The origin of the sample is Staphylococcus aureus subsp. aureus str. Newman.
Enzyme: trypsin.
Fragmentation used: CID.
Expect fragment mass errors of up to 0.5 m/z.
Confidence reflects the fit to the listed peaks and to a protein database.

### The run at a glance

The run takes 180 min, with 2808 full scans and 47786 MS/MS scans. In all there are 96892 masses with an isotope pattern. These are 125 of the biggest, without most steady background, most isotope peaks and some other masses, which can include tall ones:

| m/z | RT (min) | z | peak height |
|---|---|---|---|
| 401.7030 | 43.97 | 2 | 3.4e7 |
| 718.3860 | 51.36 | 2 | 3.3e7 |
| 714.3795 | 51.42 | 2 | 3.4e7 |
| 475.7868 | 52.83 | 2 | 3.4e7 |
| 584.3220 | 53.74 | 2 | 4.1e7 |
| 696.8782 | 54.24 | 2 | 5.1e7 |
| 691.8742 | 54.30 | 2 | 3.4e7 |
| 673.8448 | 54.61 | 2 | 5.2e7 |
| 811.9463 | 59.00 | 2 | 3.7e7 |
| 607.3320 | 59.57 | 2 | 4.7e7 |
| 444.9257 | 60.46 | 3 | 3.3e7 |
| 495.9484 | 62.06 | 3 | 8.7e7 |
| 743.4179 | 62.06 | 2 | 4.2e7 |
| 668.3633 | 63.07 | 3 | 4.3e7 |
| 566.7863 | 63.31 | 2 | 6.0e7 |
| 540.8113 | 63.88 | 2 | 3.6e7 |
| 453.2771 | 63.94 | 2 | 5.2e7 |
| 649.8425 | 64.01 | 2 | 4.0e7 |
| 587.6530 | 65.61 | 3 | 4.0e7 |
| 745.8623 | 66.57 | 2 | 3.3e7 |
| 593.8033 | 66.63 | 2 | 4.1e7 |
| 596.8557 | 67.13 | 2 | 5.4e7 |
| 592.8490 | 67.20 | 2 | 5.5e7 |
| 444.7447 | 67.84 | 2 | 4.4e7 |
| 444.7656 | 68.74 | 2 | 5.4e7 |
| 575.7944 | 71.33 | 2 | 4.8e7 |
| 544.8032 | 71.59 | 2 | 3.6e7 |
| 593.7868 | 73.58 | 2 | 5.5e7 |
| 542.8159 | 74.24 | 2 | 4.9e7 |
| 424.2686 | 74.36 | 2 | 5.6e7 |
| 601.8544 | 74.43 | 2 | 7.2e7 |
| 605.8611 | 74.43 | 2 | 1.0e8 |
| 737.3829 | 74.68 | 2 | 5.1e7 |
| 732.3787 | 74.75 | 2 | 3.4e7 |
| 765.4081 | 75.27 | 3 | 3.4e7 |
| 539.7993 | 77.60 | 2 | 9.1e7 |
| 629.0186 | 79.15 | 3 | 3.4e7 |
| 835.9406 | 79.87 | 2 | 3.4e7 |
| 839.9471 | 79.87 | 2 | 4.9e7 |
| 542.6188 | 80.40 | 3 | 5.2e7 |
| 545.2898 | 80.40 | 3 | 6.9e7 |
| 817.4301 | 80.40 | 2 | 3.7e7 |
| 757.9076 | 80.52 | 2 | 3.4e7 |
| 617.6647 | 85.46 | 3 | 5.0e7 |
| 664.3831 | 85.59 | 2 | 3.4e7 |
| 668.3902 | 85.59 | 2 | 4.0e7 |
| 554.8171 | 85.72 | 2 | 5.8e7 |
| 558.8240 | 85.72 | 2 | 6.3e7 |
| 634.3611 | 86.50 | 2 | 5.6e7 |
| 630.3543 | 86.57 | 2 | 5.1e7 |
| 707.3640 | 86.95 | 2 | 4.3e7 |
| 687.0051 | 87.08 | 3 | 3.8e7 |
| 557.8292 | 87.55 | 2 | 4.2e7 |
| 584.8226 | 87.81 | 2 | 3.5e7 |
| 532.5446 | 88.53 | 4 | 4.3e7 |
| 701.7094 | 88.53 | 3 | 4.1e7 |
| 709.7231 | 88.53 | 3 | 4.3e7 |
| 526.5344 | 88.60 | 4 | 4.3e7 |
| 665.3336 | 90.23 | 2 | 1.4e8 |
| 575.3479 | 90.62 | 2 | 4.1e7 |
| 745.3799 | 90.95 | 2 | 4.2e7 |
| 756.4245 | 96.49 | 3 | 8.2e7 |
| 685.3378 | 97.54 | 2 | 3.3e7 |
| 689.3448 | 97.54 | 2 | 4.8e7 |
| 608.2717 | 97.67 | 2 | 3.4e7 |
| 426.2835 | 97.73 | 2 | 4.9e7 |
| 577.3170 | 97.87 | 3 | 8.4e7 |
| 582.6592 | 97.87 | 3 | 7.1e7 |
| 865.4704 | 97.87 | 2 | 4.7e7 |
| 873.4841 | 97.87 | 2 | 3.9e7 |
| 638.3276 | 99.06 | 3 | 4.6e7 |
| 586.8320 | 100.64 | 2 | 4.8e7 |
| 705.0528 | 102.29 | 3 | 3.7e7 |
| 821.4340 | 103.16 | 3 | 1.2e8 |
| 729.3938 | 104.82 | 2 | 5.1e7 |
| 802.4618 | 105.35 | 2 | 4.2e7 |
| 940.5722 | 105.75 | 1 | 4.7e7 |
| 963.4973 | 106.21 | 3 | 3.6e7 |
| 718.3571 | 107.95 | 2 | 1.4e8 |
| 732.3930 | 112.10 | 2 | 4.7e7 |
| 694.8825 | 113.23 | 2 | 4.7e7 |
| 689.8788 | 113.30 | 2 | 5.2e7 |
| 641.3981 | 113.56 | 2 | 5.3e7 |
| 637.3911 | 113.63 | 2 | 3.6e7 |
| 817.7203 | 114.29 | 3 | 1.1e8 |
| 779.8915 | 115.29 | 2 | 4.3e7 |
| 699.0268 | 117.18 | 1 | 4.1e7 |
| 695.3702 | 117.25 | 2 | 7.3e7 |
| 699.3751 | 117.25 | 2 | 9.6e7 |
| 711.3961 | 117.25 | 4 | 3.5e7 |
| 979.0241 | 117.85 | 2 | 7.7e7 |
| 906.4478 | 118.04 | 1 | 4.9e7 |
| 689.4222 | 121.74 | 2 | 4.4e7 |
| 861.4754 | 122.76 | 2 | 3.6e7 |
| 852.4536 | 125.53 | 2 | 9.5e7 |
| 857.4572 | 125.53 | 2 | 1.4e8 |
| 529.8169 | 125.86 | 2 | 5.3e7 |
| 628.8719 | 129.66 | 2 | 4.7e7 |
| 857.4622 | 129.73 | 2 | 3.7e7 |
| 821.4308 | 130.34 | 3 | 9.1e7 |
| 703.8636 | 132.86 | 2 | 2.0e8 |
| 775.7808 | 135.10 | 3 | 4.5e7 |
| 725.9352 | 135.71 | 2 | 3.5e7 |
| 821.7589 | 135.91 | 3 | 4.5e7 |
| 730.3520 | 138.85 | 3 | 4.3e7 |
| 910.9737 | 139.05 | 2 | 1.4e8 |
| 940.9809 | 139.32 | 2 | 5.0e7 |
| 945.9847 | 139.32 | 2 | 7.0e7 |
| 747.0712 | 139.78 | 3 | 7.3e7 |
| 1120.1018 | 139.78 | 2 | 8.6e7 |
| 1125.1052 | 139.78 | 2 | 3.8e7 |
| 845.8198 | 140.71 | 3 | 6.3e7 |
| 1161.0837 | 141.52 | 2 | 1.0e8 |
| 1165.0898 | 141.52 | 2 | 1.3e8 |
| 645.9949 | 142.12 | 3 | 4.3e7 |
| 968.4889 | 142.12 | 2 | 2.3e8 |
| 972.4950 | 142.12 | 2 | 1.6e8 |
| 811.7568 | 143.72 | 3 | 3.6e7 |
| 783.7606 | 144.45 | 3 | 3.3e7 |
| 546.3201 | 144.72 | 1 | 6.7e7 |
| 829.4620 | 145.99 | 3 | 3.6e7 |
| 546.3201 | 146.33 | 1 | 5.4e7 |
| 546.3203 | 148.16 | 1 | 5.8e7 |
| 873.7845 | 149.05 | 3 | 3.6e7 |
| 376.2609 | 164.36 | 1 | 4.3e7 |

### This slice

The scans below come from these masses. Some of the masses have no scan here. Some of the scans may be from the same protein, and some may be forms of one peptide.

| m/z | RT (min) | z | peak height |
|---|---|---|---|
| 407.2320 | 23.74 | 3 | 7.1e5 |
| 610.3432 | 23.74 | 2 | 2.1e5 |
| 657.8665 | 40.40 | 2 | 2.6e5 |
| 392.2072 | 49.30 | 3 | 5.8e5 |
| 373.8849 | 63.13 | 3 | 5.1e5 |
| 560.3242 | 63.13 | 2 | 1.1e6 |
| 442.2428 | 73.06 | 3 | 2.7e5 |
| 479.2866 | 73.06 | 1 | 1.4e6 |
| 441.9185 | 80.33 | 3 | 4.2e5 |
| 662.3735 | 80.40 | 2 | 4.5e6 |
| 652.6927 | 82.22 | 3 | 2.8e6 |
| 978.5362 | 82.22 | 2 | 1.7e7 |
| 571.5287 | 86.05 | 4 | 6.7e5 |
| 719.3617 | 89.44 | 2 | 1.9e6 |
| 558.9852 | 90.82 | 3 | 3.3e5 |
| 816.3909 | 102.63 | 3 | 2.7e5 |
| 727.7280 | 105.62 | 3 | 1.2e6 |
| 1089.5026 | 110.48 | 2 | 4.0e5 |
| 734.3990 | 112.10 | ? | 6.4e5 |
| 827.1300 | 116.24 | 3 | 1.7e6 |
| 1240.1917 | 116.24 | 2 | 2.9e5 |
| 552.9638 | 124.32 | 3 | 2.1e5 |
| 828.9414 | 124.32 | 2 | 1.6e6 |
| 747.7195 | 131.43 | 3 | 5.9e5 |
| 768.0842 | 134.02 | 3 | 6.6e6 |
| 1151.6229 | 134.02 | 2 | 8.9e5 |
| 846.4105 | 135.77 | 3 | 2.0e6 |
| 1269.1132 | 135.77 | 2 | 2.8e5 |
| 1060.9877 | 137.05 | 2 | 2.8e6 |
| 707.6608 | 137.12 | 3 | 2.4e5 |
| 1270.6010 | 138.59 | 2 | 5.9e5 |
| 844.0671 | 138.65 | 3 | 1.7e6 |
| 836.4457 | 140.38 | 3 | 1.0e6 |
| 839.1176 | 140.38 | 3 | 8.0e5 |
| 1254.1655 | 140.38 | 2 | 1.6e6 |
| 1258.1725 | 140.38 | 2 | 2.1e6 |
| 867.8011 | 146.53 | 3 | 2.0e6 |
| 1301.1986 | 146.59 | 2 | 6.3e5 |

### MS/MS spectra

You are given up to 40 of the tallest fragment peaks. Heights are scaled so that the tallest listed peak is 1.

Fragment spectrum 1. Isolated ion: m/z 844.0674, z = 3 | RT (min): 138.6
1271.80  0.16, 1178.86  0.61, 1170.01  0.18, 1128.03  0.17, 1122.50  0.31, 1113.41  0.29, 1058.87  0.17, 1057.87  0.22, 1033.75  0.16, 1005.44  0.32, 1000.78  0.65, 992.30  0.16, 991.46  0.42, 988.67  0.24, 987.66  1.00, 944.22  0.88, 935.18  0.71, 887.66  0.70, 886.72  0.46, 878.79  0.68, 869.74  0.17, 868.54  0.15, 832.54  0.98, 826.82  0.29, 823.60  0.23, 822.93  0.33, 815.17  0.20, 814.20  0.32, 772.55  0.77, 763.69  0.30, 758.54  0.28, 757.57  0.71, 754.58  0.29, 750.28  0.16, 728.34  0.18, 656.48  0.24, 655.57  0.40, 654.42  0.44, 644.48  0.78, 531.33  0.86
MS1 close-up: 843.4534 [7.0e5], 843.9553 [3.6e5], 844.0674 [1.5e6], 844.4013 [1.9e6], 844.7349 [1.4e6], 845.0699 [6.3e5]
Peaks accounted for: y4 (531.33) | y5 (644.48) | y6 (757.57) | y7 (886.72) | y8 (987.66) | y14(2+) (823.60) | y17(2+) (1005.44) | y19(2+) (1128.03) | b13(2+) (772.55) | b14(2+) (822.93) | b15(2+) (887.66) | b16(2+) (944.22) | b17(2+) (1000.78) | b18(2+) (1057.87) | b19(2+) (1122.50) | b20(2+) (1178.86) | y7-H2O (868.54) | b16-H2O(2+) (935.18) | y6+i (758.54) | y8+i (988.67)
Leading candidate: FEDELNHWAESNATELLNEIR
Probability correct: 99%
From: ATP synthase subunit alpha (atpA, A6QIU9)

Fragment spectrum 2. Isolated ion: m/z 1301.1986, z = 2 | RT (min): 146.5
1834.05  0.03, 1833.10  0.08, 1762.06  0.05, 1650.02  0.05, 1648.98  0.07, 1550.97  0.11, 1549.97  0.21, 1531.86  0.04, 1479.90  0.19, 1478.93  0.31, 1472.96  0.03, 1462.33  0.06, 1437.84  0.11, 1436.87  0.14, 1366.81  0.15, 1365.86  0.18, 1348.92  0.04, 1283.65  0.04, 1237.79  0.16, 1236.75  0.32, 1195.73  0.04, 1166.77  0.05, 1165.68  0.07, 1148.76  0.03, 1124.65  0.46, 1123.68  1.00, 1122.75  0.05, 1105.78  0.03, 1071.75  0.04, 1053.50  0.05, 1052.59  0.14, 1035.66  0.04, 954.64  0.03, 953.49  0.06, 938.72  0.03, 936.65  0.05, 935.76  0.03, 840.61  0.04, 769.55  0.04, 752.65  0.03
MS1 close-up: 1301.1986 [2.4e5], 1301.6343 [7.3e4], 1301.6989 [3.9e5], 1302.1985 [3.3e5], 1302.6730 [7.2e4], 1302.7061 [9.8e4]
Peaks accounted for: y10 (1123.68) | y11 (1236.75) | y13 (1436.87) | y14 (1549.97) | y15 (1648.98) | y16 (1762.06) | y17 (1833.10) | b8 (769.55) | b9 (840.61) | b10 (953.49) | b11 (1052.59) | b12 (1165.68) | b14 (1365.86) | b15 (1478.93) | y10-H2O (1105.78) | y14-H2O (1531.86) | b10-NH3 (936.65) | b11-NH3 (1035.66) | b12-NH3 (1148.76) | b14-NH3 (1348.92) | b10+i (954.64) | b11+i (1053.50) | y10+i (1124.65) | b12+i (1166.77) | y11+i (1237.79) | b14+i (1366.81) | y13+i (1437.84) | b15+i (1479.90) | y14+i (1550.97) | y15+i (1650.02) | y17+i (1834.05)
Leading candidate: NVEQAGAVALVLEAIPNDLAEEISK(+8)
Probability correct: 90%
From: 3-methyl-2-oxobutanoate hydroxymethyltransferase (panB, A6QK86)

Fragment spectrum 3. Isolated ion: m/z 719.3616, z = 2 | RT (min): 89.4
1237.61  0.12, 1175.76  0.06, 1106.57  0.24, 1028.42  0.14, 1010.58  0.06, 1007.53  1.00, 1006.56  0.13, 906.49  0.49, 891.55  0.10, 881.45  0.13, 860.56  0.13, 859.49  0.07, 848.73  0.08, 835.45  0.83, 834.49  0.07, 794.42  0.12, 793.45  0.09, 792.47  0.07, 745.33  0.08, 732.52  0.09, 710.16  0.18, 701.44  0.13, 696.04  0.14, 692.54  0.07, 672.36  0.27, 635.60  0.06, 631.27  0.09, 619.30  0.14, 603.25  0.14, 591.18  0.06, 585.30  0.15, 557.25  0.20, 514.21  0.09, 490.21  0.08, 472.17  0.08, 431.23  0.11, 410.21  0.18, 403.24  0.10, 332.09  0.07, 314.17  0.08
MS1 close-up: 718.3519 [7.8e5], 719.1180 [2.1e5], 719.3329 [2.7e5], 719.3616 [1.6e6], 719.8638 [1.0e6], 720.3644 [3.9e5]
Peaks accounted for: y4 (410.21) | y5 (557.25) | y6 (672.36) | y7 (835.45) | y8 (906.49) | y9 (1007.53) | y10 (1106.57) | y11 (1237.61) | y11(2+) (619.30) | b3 (332.09) | b4 (431.23) | b6 (603.25) | b8 (881.45) | b9 (1028.42) | b3-H2O (314.17) | b5-H2O (514.21) | b6-H2O (585.30) | b9-H2O (1010.58) | a4 (403.24)
Leading candidate: ISMVTAYDFPSAK(+8)
Probability correct: 99%
From: 3-methyl-2-oxobutanoate hydroxymethyltransferase (panB, A6QK86)

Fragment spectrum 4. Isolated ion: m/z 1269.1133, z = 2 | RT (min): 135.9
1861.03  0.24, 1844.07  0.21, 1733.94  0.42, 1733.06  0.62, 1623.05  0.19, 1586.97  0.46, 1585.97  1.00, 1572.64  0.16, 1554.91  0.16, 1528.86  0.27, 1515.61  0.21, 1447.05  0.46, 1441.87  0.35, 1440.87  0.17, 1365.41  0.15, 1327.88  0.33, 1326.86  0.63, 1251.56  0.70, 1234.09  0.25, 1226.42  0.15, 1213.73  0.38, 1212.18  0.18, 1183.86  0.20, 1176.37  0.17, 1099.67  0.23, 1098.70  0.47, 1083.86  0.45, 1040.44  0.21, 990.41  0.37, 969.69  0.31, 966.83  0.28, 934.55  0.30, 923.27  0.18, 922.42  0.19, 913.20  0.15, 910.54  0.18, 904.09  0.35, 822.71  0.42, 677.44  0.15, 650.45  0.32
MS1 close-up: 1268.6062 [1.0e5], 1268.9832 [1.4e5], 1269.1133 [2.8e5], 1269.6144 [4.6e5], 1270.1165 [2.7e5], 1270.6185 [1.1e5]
Peaks accounted for: y5 (650.45) | y7 (822.71) | y8 (969.69) | y9 (1098.70) | y10 (1213.73) | y11 (1326.86) | y12 (1441.87) | y13 (1528.86) | y14 (1585.97) | y15 (1733.06) | y16 (1861.03) | y17(2+) (966.83) | y18(2+) (1040.44) | y19(2+) (1083.86) | b6 (677.44) | y16-NH3 (1844.07) | b8-H2O (934.55) | y9+i (1099.67) | y11+i (1327.88) | y14+i (1586.97) | y15+i (1733.94)
Leading candidate: ELESFAQFGSDLDEFTASK(+8)LER(+10)
Probability correct: 99%
From: ATP synthase subunit alpha (atpA, A6QIU9)

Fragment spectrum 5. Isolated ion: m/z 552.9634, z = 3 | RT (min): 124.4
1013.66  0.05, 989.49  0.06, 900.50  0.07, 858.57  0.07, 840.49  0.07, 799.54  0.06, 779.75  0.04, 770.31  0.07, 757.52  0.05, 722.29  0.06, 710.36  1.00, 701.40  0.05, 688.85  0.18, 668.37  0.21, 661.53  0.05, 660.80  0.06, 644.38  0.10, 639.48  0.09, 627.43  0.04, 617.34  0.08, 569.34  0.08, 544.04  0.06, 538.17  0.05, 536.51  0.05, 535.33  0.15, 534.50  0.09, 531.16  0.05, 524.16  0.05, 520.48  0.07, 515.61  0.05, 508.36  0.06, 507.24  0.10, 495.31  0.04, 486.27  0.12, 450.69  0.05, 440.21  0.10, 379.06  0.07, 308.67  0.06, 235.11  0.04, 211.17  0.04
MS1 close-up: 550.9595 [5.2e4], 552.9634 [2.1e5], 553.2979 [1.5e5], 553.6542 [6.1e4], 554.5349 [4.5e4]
Peaks accounted for: y4 (440.21) | y5 (569.34) | y6 (668.37) | y7 (799.54) | y8 (900.50) | y8(2+) (450.69) | y9 (1013.66) | y9(2+) (507.24) | b5 (531.16) | b6 (644.38) | b7 (757.52) | b8 (858.57) | b9 (989.49) | b9(2+) (495.31) | y13-H2O(2+) (688.85) | b6-NH3 (627.43) | b8-H2O (840.49) | b9-H2O(2+) (486.27) | a2 (235.11)
Leading candidate: VYGNPILTMVEGEVK(+8)
Probability correct: 99%
From: Dihydroorotase (pyrC, P65905)

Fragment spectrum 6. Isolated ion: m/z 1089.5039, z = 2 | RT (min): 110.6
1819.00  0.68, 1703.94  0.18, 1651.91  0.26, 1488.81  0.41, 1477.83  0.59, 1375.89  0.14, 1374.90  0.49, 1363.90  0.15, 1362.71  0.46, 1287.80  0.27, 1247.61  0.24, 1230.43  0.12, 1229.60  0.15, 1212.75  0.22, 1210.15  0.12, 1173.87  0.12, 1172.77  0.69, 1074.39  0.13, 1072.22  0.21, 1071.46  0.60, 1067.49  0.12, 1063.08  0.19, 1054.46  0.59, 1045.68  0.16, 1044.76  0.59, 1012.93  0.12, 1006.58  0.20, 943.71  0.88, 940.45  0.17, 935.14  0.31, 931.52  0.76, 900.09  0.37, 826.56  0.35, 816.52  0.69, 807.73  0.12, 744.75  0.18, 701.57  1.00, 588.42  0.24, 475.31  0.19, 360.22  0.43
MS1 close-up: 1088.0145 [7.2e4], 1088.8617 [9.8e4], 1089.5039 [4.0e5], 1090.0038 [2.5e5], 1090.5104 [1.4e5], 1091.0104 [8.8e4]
Peaks accounted for: y3 (360.22) | y4 (475.31) | y5 (588.42) | y6 (701.57) | y7 (816.52) | y8 (931.52) | y9 (1044.76) | y10 (1172.77) | y11 (1287.80) | y12 (1374.90) | y13 (1488.81) | y14 (1651.91) | y14(2+) (826.56) | y15(2+) (900.09) | y16(2+) (943.71) | b8 (1006.58) | b10 (1247.61) | b11 (1362.71) | b12 (1477.83) | b14 (1703.94) | b15 (1819.00) | b10-H2O (1229.60) | y9+i (1045.68) | y10+i (1173.87) | b10-H2O+i (1230.43) | b11+i (1363.90) | y12+i (1375.89)
Leading candidate: YESFYNSDKLDDILDQGR
Probability correct: 99%
From: Tryptophan--tRNA ligase (trpS, P67592)

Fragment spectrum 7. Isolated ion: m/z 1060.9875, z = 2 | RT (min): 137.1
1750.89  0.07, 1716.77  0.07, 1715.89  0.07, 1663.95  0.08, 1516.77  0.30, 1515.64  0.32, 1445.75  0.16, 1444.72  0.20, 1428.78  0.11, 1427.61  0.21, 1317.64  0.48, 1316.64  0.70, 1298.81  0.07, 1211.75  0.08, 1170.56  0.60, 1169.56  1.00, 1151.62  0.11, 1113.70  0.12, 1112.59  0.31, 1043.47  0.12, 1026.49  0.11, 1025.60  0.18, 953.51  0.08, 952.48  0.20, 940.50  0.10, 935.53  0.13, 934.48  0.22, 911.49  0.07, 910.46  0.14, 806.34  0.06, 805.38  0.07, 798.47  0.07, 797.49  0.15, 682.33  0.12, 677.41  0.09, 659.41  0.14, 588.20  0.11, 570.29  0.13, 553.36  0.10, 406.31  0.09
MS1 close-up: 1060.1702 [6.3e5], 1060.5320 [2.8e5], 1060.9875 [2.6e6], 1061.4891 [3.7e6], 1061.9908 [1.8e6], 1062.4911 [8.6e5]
Against scan 4, this peptide measures about 416.25 Da lighter. Shared peaks include that scan's b6. Shifted by that mass: scan 4's y7 to 406.31 (y4 here), y8 to 553.36 (y5 here), y9 to 682.33 (y6 here), y10 to 797.49 (y7 here), y11 to 910.46 (y8 here).
Peaks accounted for: y4 (406.31) | y5 (553.36) | y6 (682.33) | y7 (797.49) | y8 (910.46) | y9 (1025.60) | y10 (1112.59) | y11 (1169.56) | y12 (1316.64) | y13 (1444.72) | y14 (1515.64) | b6 (677.41) | b7 (805.38) | b8 (952.48) | b11 (1211.75) | b15 (1715.89) | y11-H2O (1151.62) | y12-H2O (1298.81) | y13-NH3 (1427.61) | b5-H2O (588.20) | b6-H2O (659.41) | b8-H2O (934.48) | y7+i (798.47) | y8+i (911.49) | b8+i (953.51) | y9+i (1026.49) | y10+i (1113.70) | y11+i (1170.56) | y12+i (1317.64) | y13-NH3+i (1428.78) | y13+i (1445.75) | y14+i (1516.77) | b15+i (1716.77)
Leading candidate: ELESFAQFGSDLDEFTASK
Probability correct: 99%
From: ATP synthase subunit alpha (atpA, A6QIU9)

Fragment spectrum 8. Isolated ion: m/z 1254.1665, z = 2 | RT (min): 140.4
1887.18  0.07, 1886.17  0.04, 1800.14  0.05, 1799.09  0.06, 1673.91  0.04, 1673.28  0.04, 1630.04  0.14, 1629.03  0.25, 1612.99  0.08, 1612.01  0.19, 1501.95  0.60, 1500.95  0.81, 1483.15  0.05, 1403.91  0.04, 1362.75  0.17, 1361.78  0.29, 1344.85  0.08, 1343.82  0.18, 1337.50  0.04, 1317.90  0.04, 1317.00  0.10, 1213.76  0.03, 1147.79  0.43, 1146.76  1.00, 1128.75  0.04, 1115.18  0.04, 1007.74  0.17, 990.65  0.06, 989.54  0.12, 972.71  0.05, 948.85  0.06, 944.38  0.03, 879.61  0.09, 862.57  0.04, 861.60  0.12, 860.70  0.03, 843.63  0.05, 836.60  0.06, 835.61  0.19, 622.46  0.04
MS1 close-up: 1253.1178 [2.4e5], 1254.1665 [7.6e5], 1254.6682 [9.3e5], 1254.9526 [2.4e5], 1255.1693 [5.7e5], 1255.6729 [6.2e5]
Peaks accounted for: y8 (835.61) | y9 (948.85) | y11 (1146.76) | y13 (1317.00) | y14 (1403.91) | y15 (1500.95) | y16 (1629.03) | y18 (1799.09) | y19 (1886.17) | b5 (622.46) | b8 (879.61) | b9 (1007.74) | b13 (1361.78) | y11-H2O (1128.75) | y16-NH3 (1612.01) | b8-H2O (861.60) | b9-H2O (989.54) | b13-H2O (1343.82) | y8+i (836.60) | b8-H2O+i (862.57) | y11+i (1147.79) | y13+i (1317.90) | b13+i (1362.75) | y15+i (1501.95) | y16-NH3+i (1612.99) | y16+i (1630.04) | y18+i (1800.14)
Leading candidate: METLFSGIQPSGIPTIGNYIGALK
Probability correct: 90%
From: Tryptophan--tRNA ligase (trpS, P67592)

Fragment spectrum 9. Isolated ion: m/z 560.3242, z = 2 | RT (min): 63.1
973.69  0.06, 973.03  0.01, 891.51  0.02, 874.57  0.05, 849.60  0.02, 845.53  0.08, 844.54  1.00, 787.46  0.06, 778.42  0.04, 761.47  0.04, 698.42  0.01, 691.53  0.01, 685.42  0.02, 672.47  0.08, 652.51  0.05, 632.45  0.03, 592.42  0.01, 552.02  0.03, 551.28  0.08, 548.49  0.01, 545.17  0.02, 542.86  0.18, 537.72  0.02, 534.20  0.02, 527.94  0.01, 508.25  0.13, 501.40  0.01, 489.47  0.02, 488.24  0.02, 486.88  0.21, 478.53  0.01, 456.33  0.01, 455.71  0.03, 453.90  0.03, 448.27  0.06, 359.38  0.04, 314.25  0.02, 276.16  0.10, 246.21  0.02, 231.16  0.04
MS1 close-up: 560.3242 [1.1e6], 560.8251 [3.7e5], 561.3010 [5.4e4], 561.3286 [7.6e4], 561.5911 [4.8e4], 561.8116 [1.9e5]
Peaks accounted for: y2 (246.21) | y3 (359.38) | y4 (488.24) | y6 (672.47) | y7 (787.46) | y8 (844.54) | y9(2+) (486.88) | b2 (276.16) | b4 (448.27) | b6 (632.45) | b7 (761.47) | b8 (874.57) | b9 (973.69) | parent-H2O(2+) (551.28) | y8+i (845.53)
Leading candidate: FKGDLAEIVK
Probability correct: 99%
From: Tryptophan--tRNA ligase (trpS, P67592)

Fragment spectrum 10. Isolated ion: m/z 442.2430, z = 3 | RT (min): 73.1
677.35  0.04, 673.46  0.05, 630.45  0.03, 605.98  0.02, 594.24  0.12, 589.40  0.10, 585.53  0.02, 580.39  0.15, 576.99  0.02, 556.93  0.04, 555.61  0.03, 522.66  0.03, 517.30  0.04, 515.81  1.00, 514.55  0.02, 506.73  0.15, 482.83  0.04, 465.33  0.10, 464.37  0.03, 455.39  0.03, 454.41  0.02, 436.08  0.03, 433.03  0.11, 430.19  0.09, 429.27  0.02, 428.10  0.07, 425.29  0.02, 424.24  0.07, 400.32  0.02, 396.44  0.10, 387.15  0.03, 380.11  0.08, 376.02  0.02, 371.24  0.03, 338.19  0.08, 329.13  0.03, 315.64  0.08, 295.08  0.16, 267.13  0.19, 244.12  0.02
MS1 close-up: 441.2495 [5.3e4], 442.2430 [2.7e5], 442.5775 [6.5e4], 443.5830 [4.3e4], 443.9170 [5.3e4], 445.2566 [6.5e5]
Peaks accounted for: y5 (517.30) | y6 (630.45) | y6(2+) (315.64) | y9(2+) (465.33) | y10(2+) (515.81) | y11(2+) (589.40) | b2 (295.08) | y10-H2O(2+) (506.73) | y11-H2O(2+) (580.39) | b6-H2O (677.35) | a2 (267.13) | y4 or y7(2+) (380.11)
Leading candidate: FFTGIEIHPGAK(+8)
Probability correct: 99%
From: Serine acetyltransferase (cysE, P67764)

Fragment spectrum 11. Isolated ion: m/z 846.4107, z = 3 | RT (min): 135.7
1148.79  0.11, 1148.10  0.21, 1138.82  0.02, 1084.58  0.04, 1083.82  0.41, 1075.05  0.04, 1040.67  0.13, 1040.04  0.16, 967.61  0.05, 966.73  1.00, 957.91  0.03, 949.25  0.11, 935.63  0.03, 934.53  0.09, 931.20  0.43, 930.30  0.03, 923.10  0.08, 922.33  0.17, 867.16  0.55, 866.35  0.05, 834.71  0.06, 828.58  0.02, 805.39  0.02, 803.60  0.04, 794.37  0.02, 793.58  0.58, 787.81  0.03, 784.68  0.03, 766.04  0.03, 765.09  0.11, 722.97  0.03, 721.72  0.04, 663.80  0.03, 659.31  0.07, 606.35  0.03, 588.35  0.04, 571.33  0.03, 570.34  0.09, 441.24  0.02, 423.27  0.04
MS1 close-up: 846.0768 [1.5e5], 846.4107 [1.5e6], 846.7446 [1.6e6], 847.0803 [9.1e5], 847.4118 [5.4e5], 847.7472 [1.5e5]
Same neutral mass as scan 4, in a different charge state and at about the same time. Recurring here: that scan's y17(2+), y18(2+) and y19(2+).
Peaks accounted for: y11(2+) (663.80) | y13(2+) (765.09) | y14(2+) (793.58) | y15(2+) (867.16) | y16(2+) (931.20) | y17(2+) (966.73) | y18(2+) (1040.04) | y19(2+) (1083.82) | y20(2+) (1148.10) | b7 (805.39) | b4-H2O (441.24) | b5-H2O (588.35) | b6-H2O (659.31) | b8-H2O (934.53) | y16-H2O(2+) or y16-NH3(2+) (922.33) | b8-H2O+i (935.63)
Leading candidate: ELESFAQFGSDLDEFTASK(+8)LER(+10)
Probability correct: 90%
From: ATP synthase subunit alpha (atpA, A6QIU9)

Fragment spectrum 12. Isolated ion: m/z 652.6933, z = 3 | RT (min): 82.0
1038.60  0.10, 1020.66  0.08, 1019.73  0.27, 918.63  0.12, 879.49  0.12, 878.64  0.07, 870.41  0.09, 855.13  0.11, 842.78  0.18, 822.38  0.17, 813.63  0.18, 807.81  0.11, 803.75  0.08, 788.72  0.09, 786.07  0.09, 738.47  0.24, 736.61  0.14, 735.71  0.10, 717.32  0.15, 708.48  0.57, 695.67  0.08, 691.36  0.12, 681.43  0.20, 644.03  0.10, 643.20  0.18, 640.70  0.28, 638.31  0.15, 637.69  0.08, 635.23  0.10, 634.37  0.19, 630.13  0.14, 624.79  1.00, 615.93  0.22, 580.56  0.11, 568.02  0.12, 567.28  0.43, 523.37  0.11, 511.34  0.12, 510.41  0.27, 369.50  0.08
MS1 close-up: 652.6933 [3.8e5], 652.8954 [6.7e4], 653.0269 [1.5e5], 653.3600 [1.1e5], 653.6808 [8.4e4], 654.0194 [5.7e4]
Peaks accounted for: y6 (681.43) | y7 (738.47) | y10 (1038.60) | y12(2+) (624.79) | y14(2+) (717.32) | y16(2+) (822.38) | y17(2+) (879.49) | b5 (523.37) | b6 (580.56) | b7 (708.48) | b9 (918.63) | b13(2+) (638.31) | y16-H2O(2+) (813.63) | y11-H2O(2+) or y5-NH3 (567.28)
Leading candidate: VVNPLGQPIDGQGPINTTK(+8)
Probability correct: 90%
From: ATP synthase subunit alpha (atpA, A6QIU9)

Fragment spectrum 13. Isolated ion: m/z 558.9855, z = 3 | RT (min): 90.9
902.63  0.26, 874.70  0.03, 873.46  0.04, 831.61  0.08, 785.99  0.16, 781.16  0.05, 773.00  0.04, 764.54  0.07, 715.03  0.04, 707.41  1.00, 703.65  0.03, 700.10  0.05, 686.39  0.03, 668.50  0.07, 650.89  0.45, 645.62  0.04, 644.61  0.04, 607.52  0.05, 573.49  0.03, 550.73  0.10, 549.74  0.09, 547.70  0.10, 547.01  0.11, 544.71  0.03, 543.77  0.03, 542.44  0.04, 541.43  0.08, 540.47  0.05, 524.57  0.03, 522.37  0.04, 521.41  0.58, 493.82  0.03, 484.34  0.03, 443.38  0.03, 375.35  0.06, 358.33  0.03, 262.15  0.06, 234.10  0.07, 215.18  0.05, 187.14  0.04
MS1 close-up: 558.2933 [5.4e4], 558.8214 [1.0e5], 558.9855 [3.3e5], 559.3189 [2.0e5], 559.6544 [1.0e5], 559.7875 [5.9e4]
Peaks accounted for: y10(2+) (550.73) | y11(2+) (607.52) | y12(2+) (650.89) | y13(2+) (707.41) | y14(2+) (781.16) | y14(3+) (521.41) | b2 (262.15) | b3 (375.35) | a2 (234.10)
Leading candidate: NFISLLDEPNVAAK(+8)K(+8)
Probability correct: 80%
Runners-up: none of these - 20%
From: Tryptophan--tRNA ligase (trpS, P67592), if the peptide is right

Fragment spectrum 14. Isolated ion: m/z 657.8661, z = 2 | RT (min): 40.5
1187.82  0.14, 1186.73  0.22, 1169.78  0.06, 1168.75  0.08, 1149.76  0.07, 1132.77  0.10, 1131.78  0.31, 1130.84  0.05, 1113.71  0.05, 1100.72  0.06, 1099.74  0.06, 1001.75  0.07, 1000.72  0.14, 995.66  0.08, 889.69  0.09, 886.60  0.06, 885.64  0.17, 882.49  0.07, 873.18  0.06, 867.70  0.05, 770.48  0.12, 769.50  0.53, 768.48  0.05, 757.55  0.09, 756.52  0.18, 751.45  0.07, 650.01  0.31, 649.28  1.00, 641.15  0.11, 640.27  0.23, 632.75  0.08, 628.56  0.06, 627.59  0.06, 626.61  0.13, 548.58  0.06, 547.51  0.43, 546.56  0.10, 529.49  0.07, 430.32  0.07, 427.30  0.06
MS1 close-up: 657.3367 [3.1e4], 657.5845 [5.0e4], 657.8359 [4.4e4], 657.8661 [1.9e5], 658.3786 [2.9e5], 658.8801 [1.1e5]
Peaks accounted for: y5 (546.56) | y7 (756.52) | y8 (885.64) | y9 (1000.72) | y10 (1099.74) | y11 (1186.73) | b4 (430.32) | b7 (769.50) | y5-NH3 (529.49) | y8-H2O (867.70) | b7-H2O (751.45) | parent-H2O(2+) (649.28) | y7+i (757.55) | b7+i (770.48) | y8+i (886.60) | y9+i (1001.75) | y11+i (1187.82)
Leading candidate: KSVDEPLQTGIK
Probability correct: 99%
From: ATP synthase subunit alpha (atpA, A6QIU9)

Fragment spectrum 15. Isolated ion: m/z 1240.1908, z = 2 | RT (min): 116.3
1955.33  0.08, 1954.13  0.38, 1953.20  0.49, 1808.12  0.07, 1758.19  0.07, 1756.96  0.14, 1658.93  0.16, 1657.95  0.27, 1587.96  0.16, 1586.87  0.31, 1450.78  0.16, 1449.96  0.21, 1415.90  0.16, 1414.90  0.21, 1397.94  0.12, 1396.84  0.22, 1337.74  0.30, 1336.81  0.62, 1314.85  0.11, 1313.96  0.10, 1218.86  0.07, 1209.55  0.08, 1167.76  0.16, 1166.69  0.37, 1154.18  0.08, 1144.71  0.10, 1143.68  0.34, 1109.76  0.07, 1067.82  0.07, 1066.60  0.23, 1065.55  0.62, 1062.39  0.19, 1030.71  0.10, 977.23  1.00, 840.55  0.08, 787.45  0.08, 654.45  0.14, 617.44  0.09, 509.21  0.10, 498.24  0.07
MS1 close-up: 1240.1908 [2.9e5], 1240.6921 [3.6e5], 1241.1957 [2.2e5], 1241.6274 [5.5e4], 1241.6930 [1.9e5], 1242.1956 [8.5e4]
Peaks accounted for: y4 (498.24) | y6 (654.45) | y8 (840.55) | y10 (1065.55) | y11 (1166.69) | y13 (1336.81) | y14 (1449.96) | y15 (1586.87) | y16 (1657.95) | y17 (1756.96) | y19 (1953.20) | y19(2+) (977.23) | y21(2+) (1062.39) | y23(2+) (1154.18) | b11 (1030.71) | b12 (1143.68) | b14 (1313.96) | b15 (1414.90) | y22-H2O(2+) (1109.76) | b15-H2O (1396.84) | b19-H2O (1808.12) | y10+i (1066.60) | b12+i (1144.71) | y11+i (1167.76) | y13+i (1337.74) | b15-H2O+i (1397.94) | b15+i (1415.90) | y14+i (1450.78) | y15+i (1587.96) | y16+i (1658.93) | y19+i (1954.13)
Leading candidate: ATAIGIPVVAHLGLTPQSVGVMGYK
Probability correct: 99%
From: 3-methyl-2-oxobutanoate hydroxymethyltransferase (panB, A6QK86)

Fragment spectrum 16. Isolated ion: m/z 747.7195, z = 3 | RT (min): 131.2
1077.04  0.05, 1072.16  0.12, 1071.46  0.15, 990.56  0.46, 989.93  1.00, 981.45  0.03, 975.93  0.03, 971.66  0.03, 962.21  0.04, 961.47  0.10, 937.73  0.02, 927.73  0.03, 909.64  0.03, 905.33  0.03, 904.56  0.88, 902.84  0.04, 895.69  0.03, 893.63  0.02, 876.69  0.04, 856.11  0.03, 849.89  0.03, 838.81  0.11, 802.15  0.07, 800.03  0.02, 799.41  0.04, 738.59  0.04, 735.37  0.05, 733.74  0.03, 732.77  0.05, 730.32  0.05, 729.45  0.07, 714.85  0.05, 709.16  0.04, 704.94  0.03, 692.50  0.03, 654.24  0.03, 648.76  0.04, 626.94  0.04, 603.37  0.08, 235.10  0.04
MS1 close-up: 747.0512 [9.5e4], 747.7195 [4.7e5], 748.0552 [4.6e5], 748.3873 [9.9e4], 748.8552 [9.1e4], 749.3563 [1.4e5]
Peaks accounted for: y5 (603.37) | y7 (838.81) | y16(2+) (904.56) | y17(2+) (961.47) | y19(2+) (1071.46) | b9 or y18(2+) (989.93)
Leading candidate: VYGNPILTMVEGEVK(+8)FEGDK(+8)
Probability correct: 99%
From: Dihydroorotase (pyrC, P65905)

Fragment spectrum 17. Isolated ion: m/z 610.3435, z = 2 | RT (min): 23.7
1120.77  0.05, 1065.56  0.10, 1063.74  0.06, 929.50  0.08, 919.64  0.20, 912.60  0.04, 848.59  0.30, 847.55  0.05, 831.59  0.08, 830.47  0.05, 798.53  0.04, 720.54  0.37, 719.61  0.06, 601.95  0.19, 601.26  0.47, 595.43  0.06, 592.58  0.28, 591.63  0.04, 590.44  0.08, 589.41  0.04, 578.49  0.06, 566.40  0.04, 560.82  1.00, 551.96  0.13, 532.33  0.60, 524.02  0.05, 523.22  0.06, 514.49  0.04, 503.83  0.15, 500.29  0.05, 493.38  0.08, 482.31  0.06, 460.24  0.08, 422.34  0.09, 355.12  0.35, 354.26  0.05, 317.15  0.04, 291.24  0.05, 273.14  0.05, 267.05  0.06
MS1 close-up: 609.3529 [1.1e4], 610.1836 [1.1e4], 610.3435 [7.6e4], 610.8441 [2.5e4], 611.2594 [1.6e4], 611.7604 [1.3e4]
Peaks accounted for: y2 (291.24) | y3 (422.34) | y4 (493.38) | y6 (720.54) | y7 (848.59) | y8 (919.64) | y9(2+) (503.83) | y10 (1063.74) | y10(2+) (532.33) | y11 (1120.77) | y11(2+) (560.82) | b6 (500.29) | b9 (798.53) | b10 (929.50) | b11 (1065.56) | y5-H2O (589.41) | y5-NH3 (590.44) | y7-H2O (830.47) | y7-NH3 (831.59) | y11-H2O(2+) (551.96) | b5-H2O (354.26) | b6-H2O (482.31) | b7-H2O (595.43) | b10-NH3 (912.60) | a4 (273.14) | parent-H2O(2+) (601.26) | y5-NH3+i (591.63)
Leading candidate: VGGSAQINAMK(+8)K(+8)
Probability correct: 99%
From: ATP synthase subunit alpha (atpA, A6QIU9)

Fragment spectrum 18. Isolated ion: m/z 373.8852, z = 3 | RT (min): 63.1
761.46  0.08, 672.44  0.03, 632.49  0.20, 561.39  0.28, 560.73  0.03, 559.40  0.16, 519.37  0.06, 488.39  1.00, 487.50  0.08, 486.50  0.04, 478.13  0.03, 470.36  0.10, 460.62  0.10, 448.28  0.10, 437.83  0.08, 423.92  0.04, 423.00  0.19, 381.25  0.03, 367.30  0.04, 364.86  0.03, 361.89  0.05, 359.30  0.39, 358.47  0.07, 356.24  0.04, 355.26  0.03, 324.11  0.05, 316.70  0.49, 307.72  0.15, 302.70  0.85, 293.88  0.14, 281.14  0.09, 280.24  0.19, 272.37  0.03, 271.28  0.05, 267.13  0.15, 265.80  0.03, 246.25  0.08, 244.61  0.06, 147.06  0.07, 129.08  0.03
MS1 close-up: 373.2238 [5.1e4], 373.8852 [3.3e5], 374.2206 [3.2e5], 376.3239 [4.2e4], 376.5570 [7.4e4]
The same neutral mass as scan 9, at another charge and at about the same time. Recurring here: scan 9's b4, b6, b7, y2, y3, y4 and y6.
Peaks accounted for: y1 (147.06) | y2 (246.25) | y3 (359.30) | y4 (488.39) | y5 (559.40) | y5(2+) (280.24) | y6 (672.44) | y8(2+) (423.00) | b4 (448.28) | b5 (561.39) | b6 (632.49) | b6(2+) (316.70) | b7 (761.46) | b7(2+) (381.25) | b8(2+) (437.83) | y4-H2O (470.36) | y5-H2O(2+) (271.28) | b6-H2O(2+) (307.72)
Leading candidate: FKGDLAEIVK
Probability correct: 99%
From: Tryptophan--tRNA ligase (trpS, P67592)

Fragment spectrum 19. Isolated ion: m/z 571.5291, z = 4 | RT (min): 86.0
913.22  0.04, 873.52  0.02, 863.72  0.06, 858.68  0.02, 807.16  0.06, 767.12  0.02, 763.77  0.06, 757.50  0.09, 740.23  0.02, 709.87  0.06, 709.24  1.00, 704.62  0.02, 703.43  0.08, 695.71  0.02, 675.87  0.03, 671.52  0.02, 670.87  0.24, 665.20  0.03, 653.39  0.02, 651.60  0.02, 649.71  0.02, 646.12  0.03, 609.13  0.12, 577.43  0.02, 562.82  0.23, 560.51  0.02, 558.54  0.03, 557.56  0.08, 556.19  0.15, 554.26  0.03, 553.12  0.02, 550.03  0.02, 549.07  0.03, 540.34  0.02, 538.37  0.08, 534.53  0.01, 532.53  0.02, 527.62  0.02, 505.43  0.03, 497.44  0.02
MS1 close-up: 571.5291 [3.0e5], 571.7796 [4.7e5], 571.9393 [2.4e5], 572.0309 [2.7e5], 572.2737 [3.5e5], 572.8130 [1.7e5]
Peaks accounted for: y5 (577.43) | y6 (740.23) | y11(2+) (675.87) | y12(2+) (757.50) | y13(2+) (807.16) | y15(2+) (913.22) | y15(3+) (609.13) | y17(3+) (670.87) | y18(3+) (709.24) | b7-H2O (653.39)
Leading candidate: GTDGQVLVYHDMLNYGVEHK(+8)
Probability correct: 99%
From: 3-methyl-2-oxobutanoate hydroxymethyltransferase (panB, A6QK86)

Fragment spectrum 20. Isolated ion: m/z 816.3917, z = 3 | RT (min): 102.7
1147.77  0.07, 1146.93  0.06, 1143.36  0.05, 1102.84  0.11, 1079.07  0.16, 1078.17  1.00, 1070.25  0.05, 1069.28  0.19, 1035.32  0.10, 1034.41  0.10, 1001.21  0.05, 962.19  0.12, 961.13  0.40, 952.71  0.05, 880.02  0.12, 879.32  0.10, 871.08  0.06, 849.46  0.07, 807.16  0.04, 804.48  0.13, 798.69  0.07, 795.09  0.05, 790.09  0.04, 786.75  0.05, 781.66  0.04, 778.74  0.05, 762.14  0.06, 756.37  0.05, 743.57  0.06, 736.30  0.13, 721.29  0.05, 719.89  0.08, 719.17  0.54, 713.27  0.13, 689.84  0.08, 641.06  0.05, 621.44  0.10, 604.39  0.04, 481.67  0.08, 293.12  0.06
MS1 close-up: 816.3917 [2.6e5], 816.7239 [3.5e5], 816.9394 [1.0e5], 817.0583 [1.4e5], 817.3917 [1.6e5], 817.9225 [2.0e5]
Against scan 6, this peptide measures about 269.16 Da heavier. Shifted by that mass, divided by the ion's charge: that scan's y14(2+) to 961.13 (y16(2+) here), y15(2+) to 1034.41 (y17(2+) here), y16(2+) to 1078.17 (y18(2+) here).
Peaks accounted for: y5 (621.44) | y6 (736.30) | y7 (849.46) | y12(2+) (721.29) | y13(2+) (778.74) | y15(2+) (879.32) | y16(2+) (961.13) | y16(3+) (641.06) | y17(2+) (1034.41) | y18(2+) (1078.17) | y18(3+) (719.17) | y19(3+) (762.14) | b2 (293.12) | b6 (804.48) | b12(2+) (743.57) | b19(2+) (1146.93) | y5-NH3 (604.39) | y18-H2O(2+) (1069.28) | y8(2+) or y12(3+) (481.67)
Leading candidate: YESFYNSDK(+8)LDDILDQGR(+10)DK(+8)
Probability correct: 99%
From: Tryptophan--tRNA ligase (trpS, P67592)

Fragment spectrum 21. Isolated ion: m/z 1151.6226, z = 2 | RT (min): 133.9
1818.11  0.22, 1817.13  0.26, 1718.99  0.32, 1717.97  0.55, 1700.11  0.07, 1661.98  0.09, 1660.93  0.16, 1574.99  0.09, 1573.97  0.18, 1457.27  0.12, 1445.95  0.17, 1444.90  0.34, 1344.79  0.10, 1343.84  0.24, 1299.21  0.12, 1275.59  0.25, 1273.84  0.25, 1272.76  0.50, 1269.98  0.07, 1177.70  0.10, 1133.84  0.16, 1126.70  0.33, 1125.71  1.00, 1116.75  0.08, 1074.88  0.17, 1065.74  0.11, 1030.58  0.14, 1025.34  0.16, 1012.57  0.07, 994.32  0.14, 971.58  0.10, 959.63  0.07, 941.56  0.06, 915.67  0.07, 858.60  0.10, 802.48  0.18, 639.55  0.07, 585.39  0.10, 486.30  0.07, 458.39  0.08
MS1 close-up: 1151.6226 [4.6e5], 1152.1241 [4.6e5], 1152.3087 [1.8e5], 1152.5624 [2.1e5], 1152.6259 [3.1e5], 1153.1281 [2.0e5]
Peaks accounted for: y5 (639.55) | y6 (802.48) | y7 (915.67) | y9 (1125.71) | y10 (1272.76) | y11 (1343.84) | y12 (1444.90) | y13 (1573.97) | y14 (1660.93) | y15 (1717.97) | y16 (1817.13) | y18(2+) (994.32) | b5 (486.30) | b6 (585.39) | b9 (858.60) | b10 (959.63) | b11 (1030.58) | b12 (1177.70) | b19(2+) (1025.34) | b20(2+) (1074.88) | y15-H2O (1700.11) | b10-H2O (941.56) | b11-H2O (1012.57) | b20-H2O(2+) (1065.74) | a5 (458.39) | y9+i (1126.70) | y10+i (1273.84) | y11+i (1344.79) | y12+i (1445.95) | y13+i (1574.99) | y14+i (1661.98) | y15+i (1718.99) | y16+i (1818.11)
Leading candidate: APFGIVGSETAFPLLYTHFVK(+8)
Probability correct: 99%
From: Dihydroorotase (pyrC, P65905)

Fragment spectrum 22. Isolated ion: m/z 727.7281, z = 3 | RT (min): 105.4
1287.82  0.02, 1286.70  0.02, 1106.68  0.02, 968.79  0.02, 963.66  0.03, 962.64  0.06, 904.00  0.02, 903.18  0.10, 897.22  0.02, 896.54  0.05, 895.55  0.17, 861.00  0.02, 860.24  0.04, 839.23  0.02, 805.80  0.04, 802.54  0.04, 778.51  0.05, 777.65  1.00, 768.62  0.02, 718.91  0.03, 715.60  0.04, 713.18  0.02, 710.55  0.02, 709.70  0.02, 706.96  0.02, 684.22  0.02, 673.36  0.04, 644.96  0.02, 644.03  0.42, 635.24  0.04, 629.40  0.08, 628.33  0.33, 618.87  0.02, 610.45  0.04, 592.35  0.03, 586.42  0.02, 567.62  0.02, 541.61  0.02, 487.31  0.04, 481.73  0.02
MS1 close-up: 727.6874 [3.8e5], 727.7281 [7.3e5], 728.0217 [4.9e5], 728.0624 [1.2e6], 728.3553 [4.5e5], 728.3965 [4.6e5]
Peaks accounted for: y4 (487.31) | y6 (673.36) | y7 (802.54) | y8 (962.64) | y11 (1286.70) | y11(2+) (644.03) | y14(2+) (777.65) | b6 (628.33) | b9 (895.55) | b11 (1106.68) | b18(2+) (968.79) | b17-H2O(2+) (903.18) | b6+i (629.40) | b9+i (896.54) | y8+i (963.66) | y11+i (1287.82)
Leading candidate: SKELGIPGIPNIC(cam)ESVQIAR
Probability correct: 90%
From: Dihydroorotase (pyrC, P65905)

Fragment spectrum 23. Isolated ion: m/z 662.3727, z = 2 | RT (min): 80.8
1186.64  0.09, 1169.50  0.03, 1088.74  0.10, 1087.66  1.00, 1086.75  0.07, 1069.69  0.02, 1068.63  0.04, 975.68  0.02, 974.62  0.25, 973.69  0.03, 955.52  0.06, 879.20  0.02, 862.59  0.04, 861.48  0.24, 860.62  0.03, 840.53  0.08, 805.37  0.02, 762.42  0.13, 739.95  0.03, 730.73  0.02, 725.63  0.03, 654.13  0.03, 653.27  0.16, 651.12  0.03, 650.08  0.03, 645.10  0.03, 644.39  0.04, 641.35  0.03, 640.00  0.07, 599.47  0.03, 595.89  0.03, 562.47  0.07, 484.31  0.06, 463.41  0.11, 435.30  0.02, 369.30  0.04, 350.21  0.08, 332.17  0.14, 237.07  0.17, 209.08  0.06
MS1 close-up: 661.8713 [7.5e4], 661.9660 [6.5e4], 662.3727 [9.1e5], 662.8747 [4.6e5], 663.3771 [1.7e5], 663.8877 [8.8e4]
Peaks accounted for: y3 (369.30) | y4 (484.31) | y5 (599.47) | y6 (762.42) | y7 (861.48) | y8 (974.62) | y9 (1087.66) | y10 (1186.64) | b2 (237.07) | b3 (350.21) | b4 (463.41) | b5 (562.47) | b6 (725.63) | b7 (840.53) | b8 (955.52) | b9 (1068.63) | b3-H2O (332.17) | a2 (209.08) | a4 (435.30) | parent-H2O(2+) (653.27) | y7+i (862.59) | y8+i (975.68) | y9+i (1088.74)
Leading candidate: HVLIVYDDLTK(+8)
Probability correct: 99%
From: ATP synthase subunit alpha (atpA, A6QIU9)

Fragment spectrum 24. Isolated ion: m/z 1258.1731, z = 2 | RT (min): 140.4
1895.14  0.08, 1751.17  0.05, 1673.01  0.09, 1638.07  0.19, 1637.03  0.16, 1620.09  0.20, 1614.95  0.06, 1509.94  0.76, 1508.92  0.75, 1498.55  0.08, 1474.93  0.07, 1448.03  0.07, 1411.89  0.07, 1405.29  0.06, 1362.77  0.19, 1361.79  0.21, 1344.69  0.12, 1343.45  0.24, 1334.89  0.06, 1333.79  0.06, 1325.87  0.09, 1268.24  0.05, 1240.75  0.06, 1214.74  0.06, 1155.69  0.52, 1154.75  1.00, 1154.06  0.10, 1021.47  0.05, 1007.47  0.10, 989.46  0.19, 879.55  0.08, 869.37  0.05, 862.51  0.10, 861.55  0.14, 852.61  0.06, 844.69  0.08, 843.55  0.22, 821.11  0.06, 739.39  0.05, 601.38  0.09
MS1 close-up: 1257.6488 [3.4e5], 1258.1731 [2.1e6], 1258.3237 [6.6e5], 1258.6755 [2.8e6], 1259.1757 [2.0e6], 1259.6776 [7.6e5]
Relative to scan 8, this peptide measures about 8.01 Da heavier. Recurring here: scan 8's b8, b9 and b13. Shifted by that mass: that scan's y8 to 843.55, y11 to 1154.75, y14 to 1411.89, y15 to 1508.92, y16 to 1637.03.
Peaks accounted for: y8 (843.55) | y11 (1154.75) | y14 (1411.89) | y15 (1508.92) | y16 (1637.03) | y20(2+) (1021.47) | b8 (879.55) | b9 (1007.47) | b13 (1361.79) | b16 (1673.01) | b8-H2O (861.55) | b9-H2O (989.46) | a13 (1333.79) | y8+i (844.69) | b8-H2O+i (862.51) | y11+i (1155.69) | b13+i (1362.77) | y15+i (1509.94) | y16+i (1638.07)
Leading candidate: METLFSGIQPSGIPTIGNYIGALK(+8)
Probability correct: 90%
From: Tryptophan--tRNA ligase (trpS, P67592)

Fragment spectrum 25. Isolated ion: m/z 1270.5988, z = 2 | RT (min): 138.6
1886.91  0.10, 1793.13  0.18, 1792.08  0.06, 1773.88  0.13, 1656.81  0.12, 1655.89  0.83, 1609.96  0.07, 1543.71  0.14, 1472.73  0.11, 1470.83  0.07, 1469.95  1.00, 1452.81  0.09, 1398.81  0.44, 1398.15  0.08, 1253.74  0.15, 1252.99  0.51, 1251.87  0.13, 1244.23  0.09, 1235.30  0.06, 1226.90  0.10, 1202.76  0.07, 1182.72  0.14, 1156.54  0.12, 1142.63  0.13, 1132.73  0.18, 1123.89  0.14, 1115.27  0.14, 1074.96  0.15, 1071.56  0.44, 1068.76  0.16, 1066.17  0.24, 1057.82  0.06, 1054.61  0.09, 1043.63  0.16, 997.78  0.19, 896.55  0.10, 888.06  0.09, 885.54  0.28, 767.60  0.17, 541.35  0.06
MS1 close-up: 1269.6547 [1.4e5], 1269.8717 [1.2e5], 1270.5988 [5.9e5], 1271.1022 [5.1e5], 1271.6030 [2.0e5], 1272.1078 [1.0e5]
Relative to scan 1, this peptide measures about 10.00 Da heavier. Recurring here: that scan's b18(2+). Shifted by that mass, divided by the ion's charge: that scan's y4 to 541.35, y6 to 767.60, y7 to 896.55, y8 to 997.78, y19(2+) to 1132.73.
Peaks accounted for: y4 (541.35) | y6 (767.60) | y7 (896.55) | y8 (997.78) | y9 (1068.76) | y10 (1182.72) | y12 (1398.81) | y13 (1469.95) | y14 (1655.89) | y15 (1793.13) | y19(2+) (1132.73) | b7 (885.54) | b8 (1071.56) | b9 (1142.63) | b12 (1472.73) | b13 (1543.71) | b15 (1773.88) | b16 (1886.91) | b18(2+) (1057.82) | y11-H2O (1251.87) | y13-NH3 (1452.81) | y18-H2O(2+) (1066.17) | y19-H2O(2+) (1123.89) | b8-NH3 (1054.61) | a8 (1043.63) | y13+i (1470.83) | y14+i (1656.81)
Leading candidate: FEDELNHWAESNATELLNEIR(+10)
Probability correct: 99%
From: ATP synthase subunit alpha (atpA, A6QIU9)

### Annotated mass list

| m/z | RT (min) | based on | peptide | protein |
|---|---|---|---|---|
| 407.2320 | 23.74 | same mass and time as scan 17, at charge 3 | VGGSAQINAMK(+8)K(+8) | atpA |
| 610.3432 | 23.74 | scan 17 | VGGSAQINAMK(+8)K(+8) | atpA |
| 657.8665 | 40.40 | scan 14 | KSVDEPLQTGIK | atpA |
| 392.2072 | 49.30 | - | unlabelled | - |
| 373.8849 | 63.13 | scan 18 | FKGDLAEIVK | trpS |
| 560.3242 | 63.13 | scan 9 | FKGDLAEIVK | trpS |
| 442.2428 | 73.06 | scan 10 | FFTGIEIHPGAK(+8) | cysE |
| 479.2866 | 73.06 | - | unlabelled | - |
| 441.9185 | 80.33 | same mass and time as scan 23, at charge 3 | HVLIVYDDLTK(+8) | atpA |
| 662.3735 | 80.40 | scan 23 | HVLIVYDDLTK(+8) | atpA |
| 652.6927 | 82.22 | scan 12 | VVNPLGQPIDGQGPINTTK(+8) | atpA |
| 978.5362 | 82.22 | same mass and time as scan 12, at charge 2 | VVNPLGQPIDGQGPINTTK(+8) | atpA |
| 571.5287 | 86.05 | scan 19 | GTDGQVLVYHDMLNYGVEHK(+8) | panB |
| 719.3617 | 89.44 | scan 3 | ISMVTAYDFPSAK(+8) | panB |
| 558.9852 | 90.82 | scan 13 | NFISLLDEPNVAAK(+8)K(+8) (uncertain) | trpS, if the peptide is right |
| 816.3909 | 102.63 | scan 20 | YESFYNSDK(+8)LDDILDQGR(+10)DK(+8) | trpS |
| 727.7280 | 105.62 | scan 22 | SKELGIPGIPNIC(cam)ESVQIAR | pyrC |
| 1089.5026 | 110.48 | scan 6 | YESFYNSDKLDDILDQGR | trpS |
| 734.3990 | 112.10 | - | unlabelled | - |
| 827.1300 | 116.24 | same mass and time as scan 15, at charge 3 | ATAIGIPVVAHLGLTPQSVGVMGYK | panB |
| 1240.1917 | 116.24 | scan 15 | ATAIGIPVVAHLGLTPQSVGVMGYK | panB |
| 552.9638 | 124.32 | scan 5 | VYGNPILTMVEGEVK(+8) | pyrC |
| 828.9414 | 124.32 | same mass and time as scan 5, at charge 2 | VYGNPILTMVEGEVK(+8) | pyrC |
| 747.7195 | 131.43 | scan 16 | VYGNPILTMVEGEVK(+8)FEGDK(+8) | pyrC |
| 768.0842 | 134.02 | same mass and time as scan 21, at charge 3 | APFGIVGSETAFPLLYTHFVK(+8) | pyrC |
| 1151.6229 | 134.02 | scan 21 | APFGIVGSETAFPLLYTHFVK(+8) | pyrC |
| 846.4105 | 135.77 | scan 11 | ELESFAQFGSDLDEFTASK(+8)LER(+10) | atpA |
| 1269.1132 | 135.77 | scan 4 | ELESFAQFGSDLDEFTASK(+8)LER(+10) | atpA |
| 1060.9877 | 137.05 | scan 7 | ELESFAQFGSDLDEFTASK | atpA |
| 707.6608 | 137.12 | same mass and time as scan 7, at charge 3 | ELESFAQFGSDLDEFTASK | atpA |
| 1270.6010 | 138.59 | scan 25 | FEDELNHWAESNATELLNEIR(+10) | atpA |
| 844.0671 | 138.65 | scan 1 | FEDELNHWAESNATELLNEIR | atpA |
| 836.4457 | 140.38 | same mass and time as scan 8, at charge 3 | METLFSGIQPSGIPTIGNYIGALK | trpS |
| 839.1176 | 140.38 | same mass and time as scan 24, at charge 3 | METLFSGIQPSGIPTIGNYIGALK(+8) | trpS |
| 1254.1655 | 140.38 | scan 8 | METLFSGIQPSGIPTIGNYIGALK | trpS |
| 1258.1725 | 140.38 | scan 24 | METLFSGIQPSGIPTIGNYIGALK(+8) | trpS |
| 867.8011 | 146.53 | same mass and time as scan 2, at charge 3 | NVEQAGAVALVLEAIPNDLAEEISK(+8) | panB |
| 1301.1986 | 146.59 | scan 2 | NVEQAGAVALVLEAIPNDLAEEISK(+8) | panB |

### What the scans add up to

- Scans 1, 4, 7, 11, 12, 14, 17, 23 and 25: 7 peptides of ATP synthase subunit alpha (atpA, A6QIU9). These scans cover residues 107-125, 140-151, 255-265, 366-377, 391-412 and 456-476 of its 502 residues.
- Scans 2, 3, 15 and 19: 4 peptides of 3-methyl-2-oxobutanoate hydroxymethyltransferase (panB, A6QK86). These scans cover residues 17-29, 125-149, 167-191 and 205-224 of its 272 residues.
- Scans 5, 16, 21 and 22: 4 peptides of Dihydroorotase (pyrC, P65905). These scans cover residues 195-214, 319-339 and 405-424 of its 424 residues.
- Scans 6, 8, 9, 18, 20 and 24: 4 peptides of Tryptophan--tRNA ligase (trpS, P67592). These scans cover residues 1-24, 269-278 and 288-307 of its 329 residues. Scan 13 may belong here too.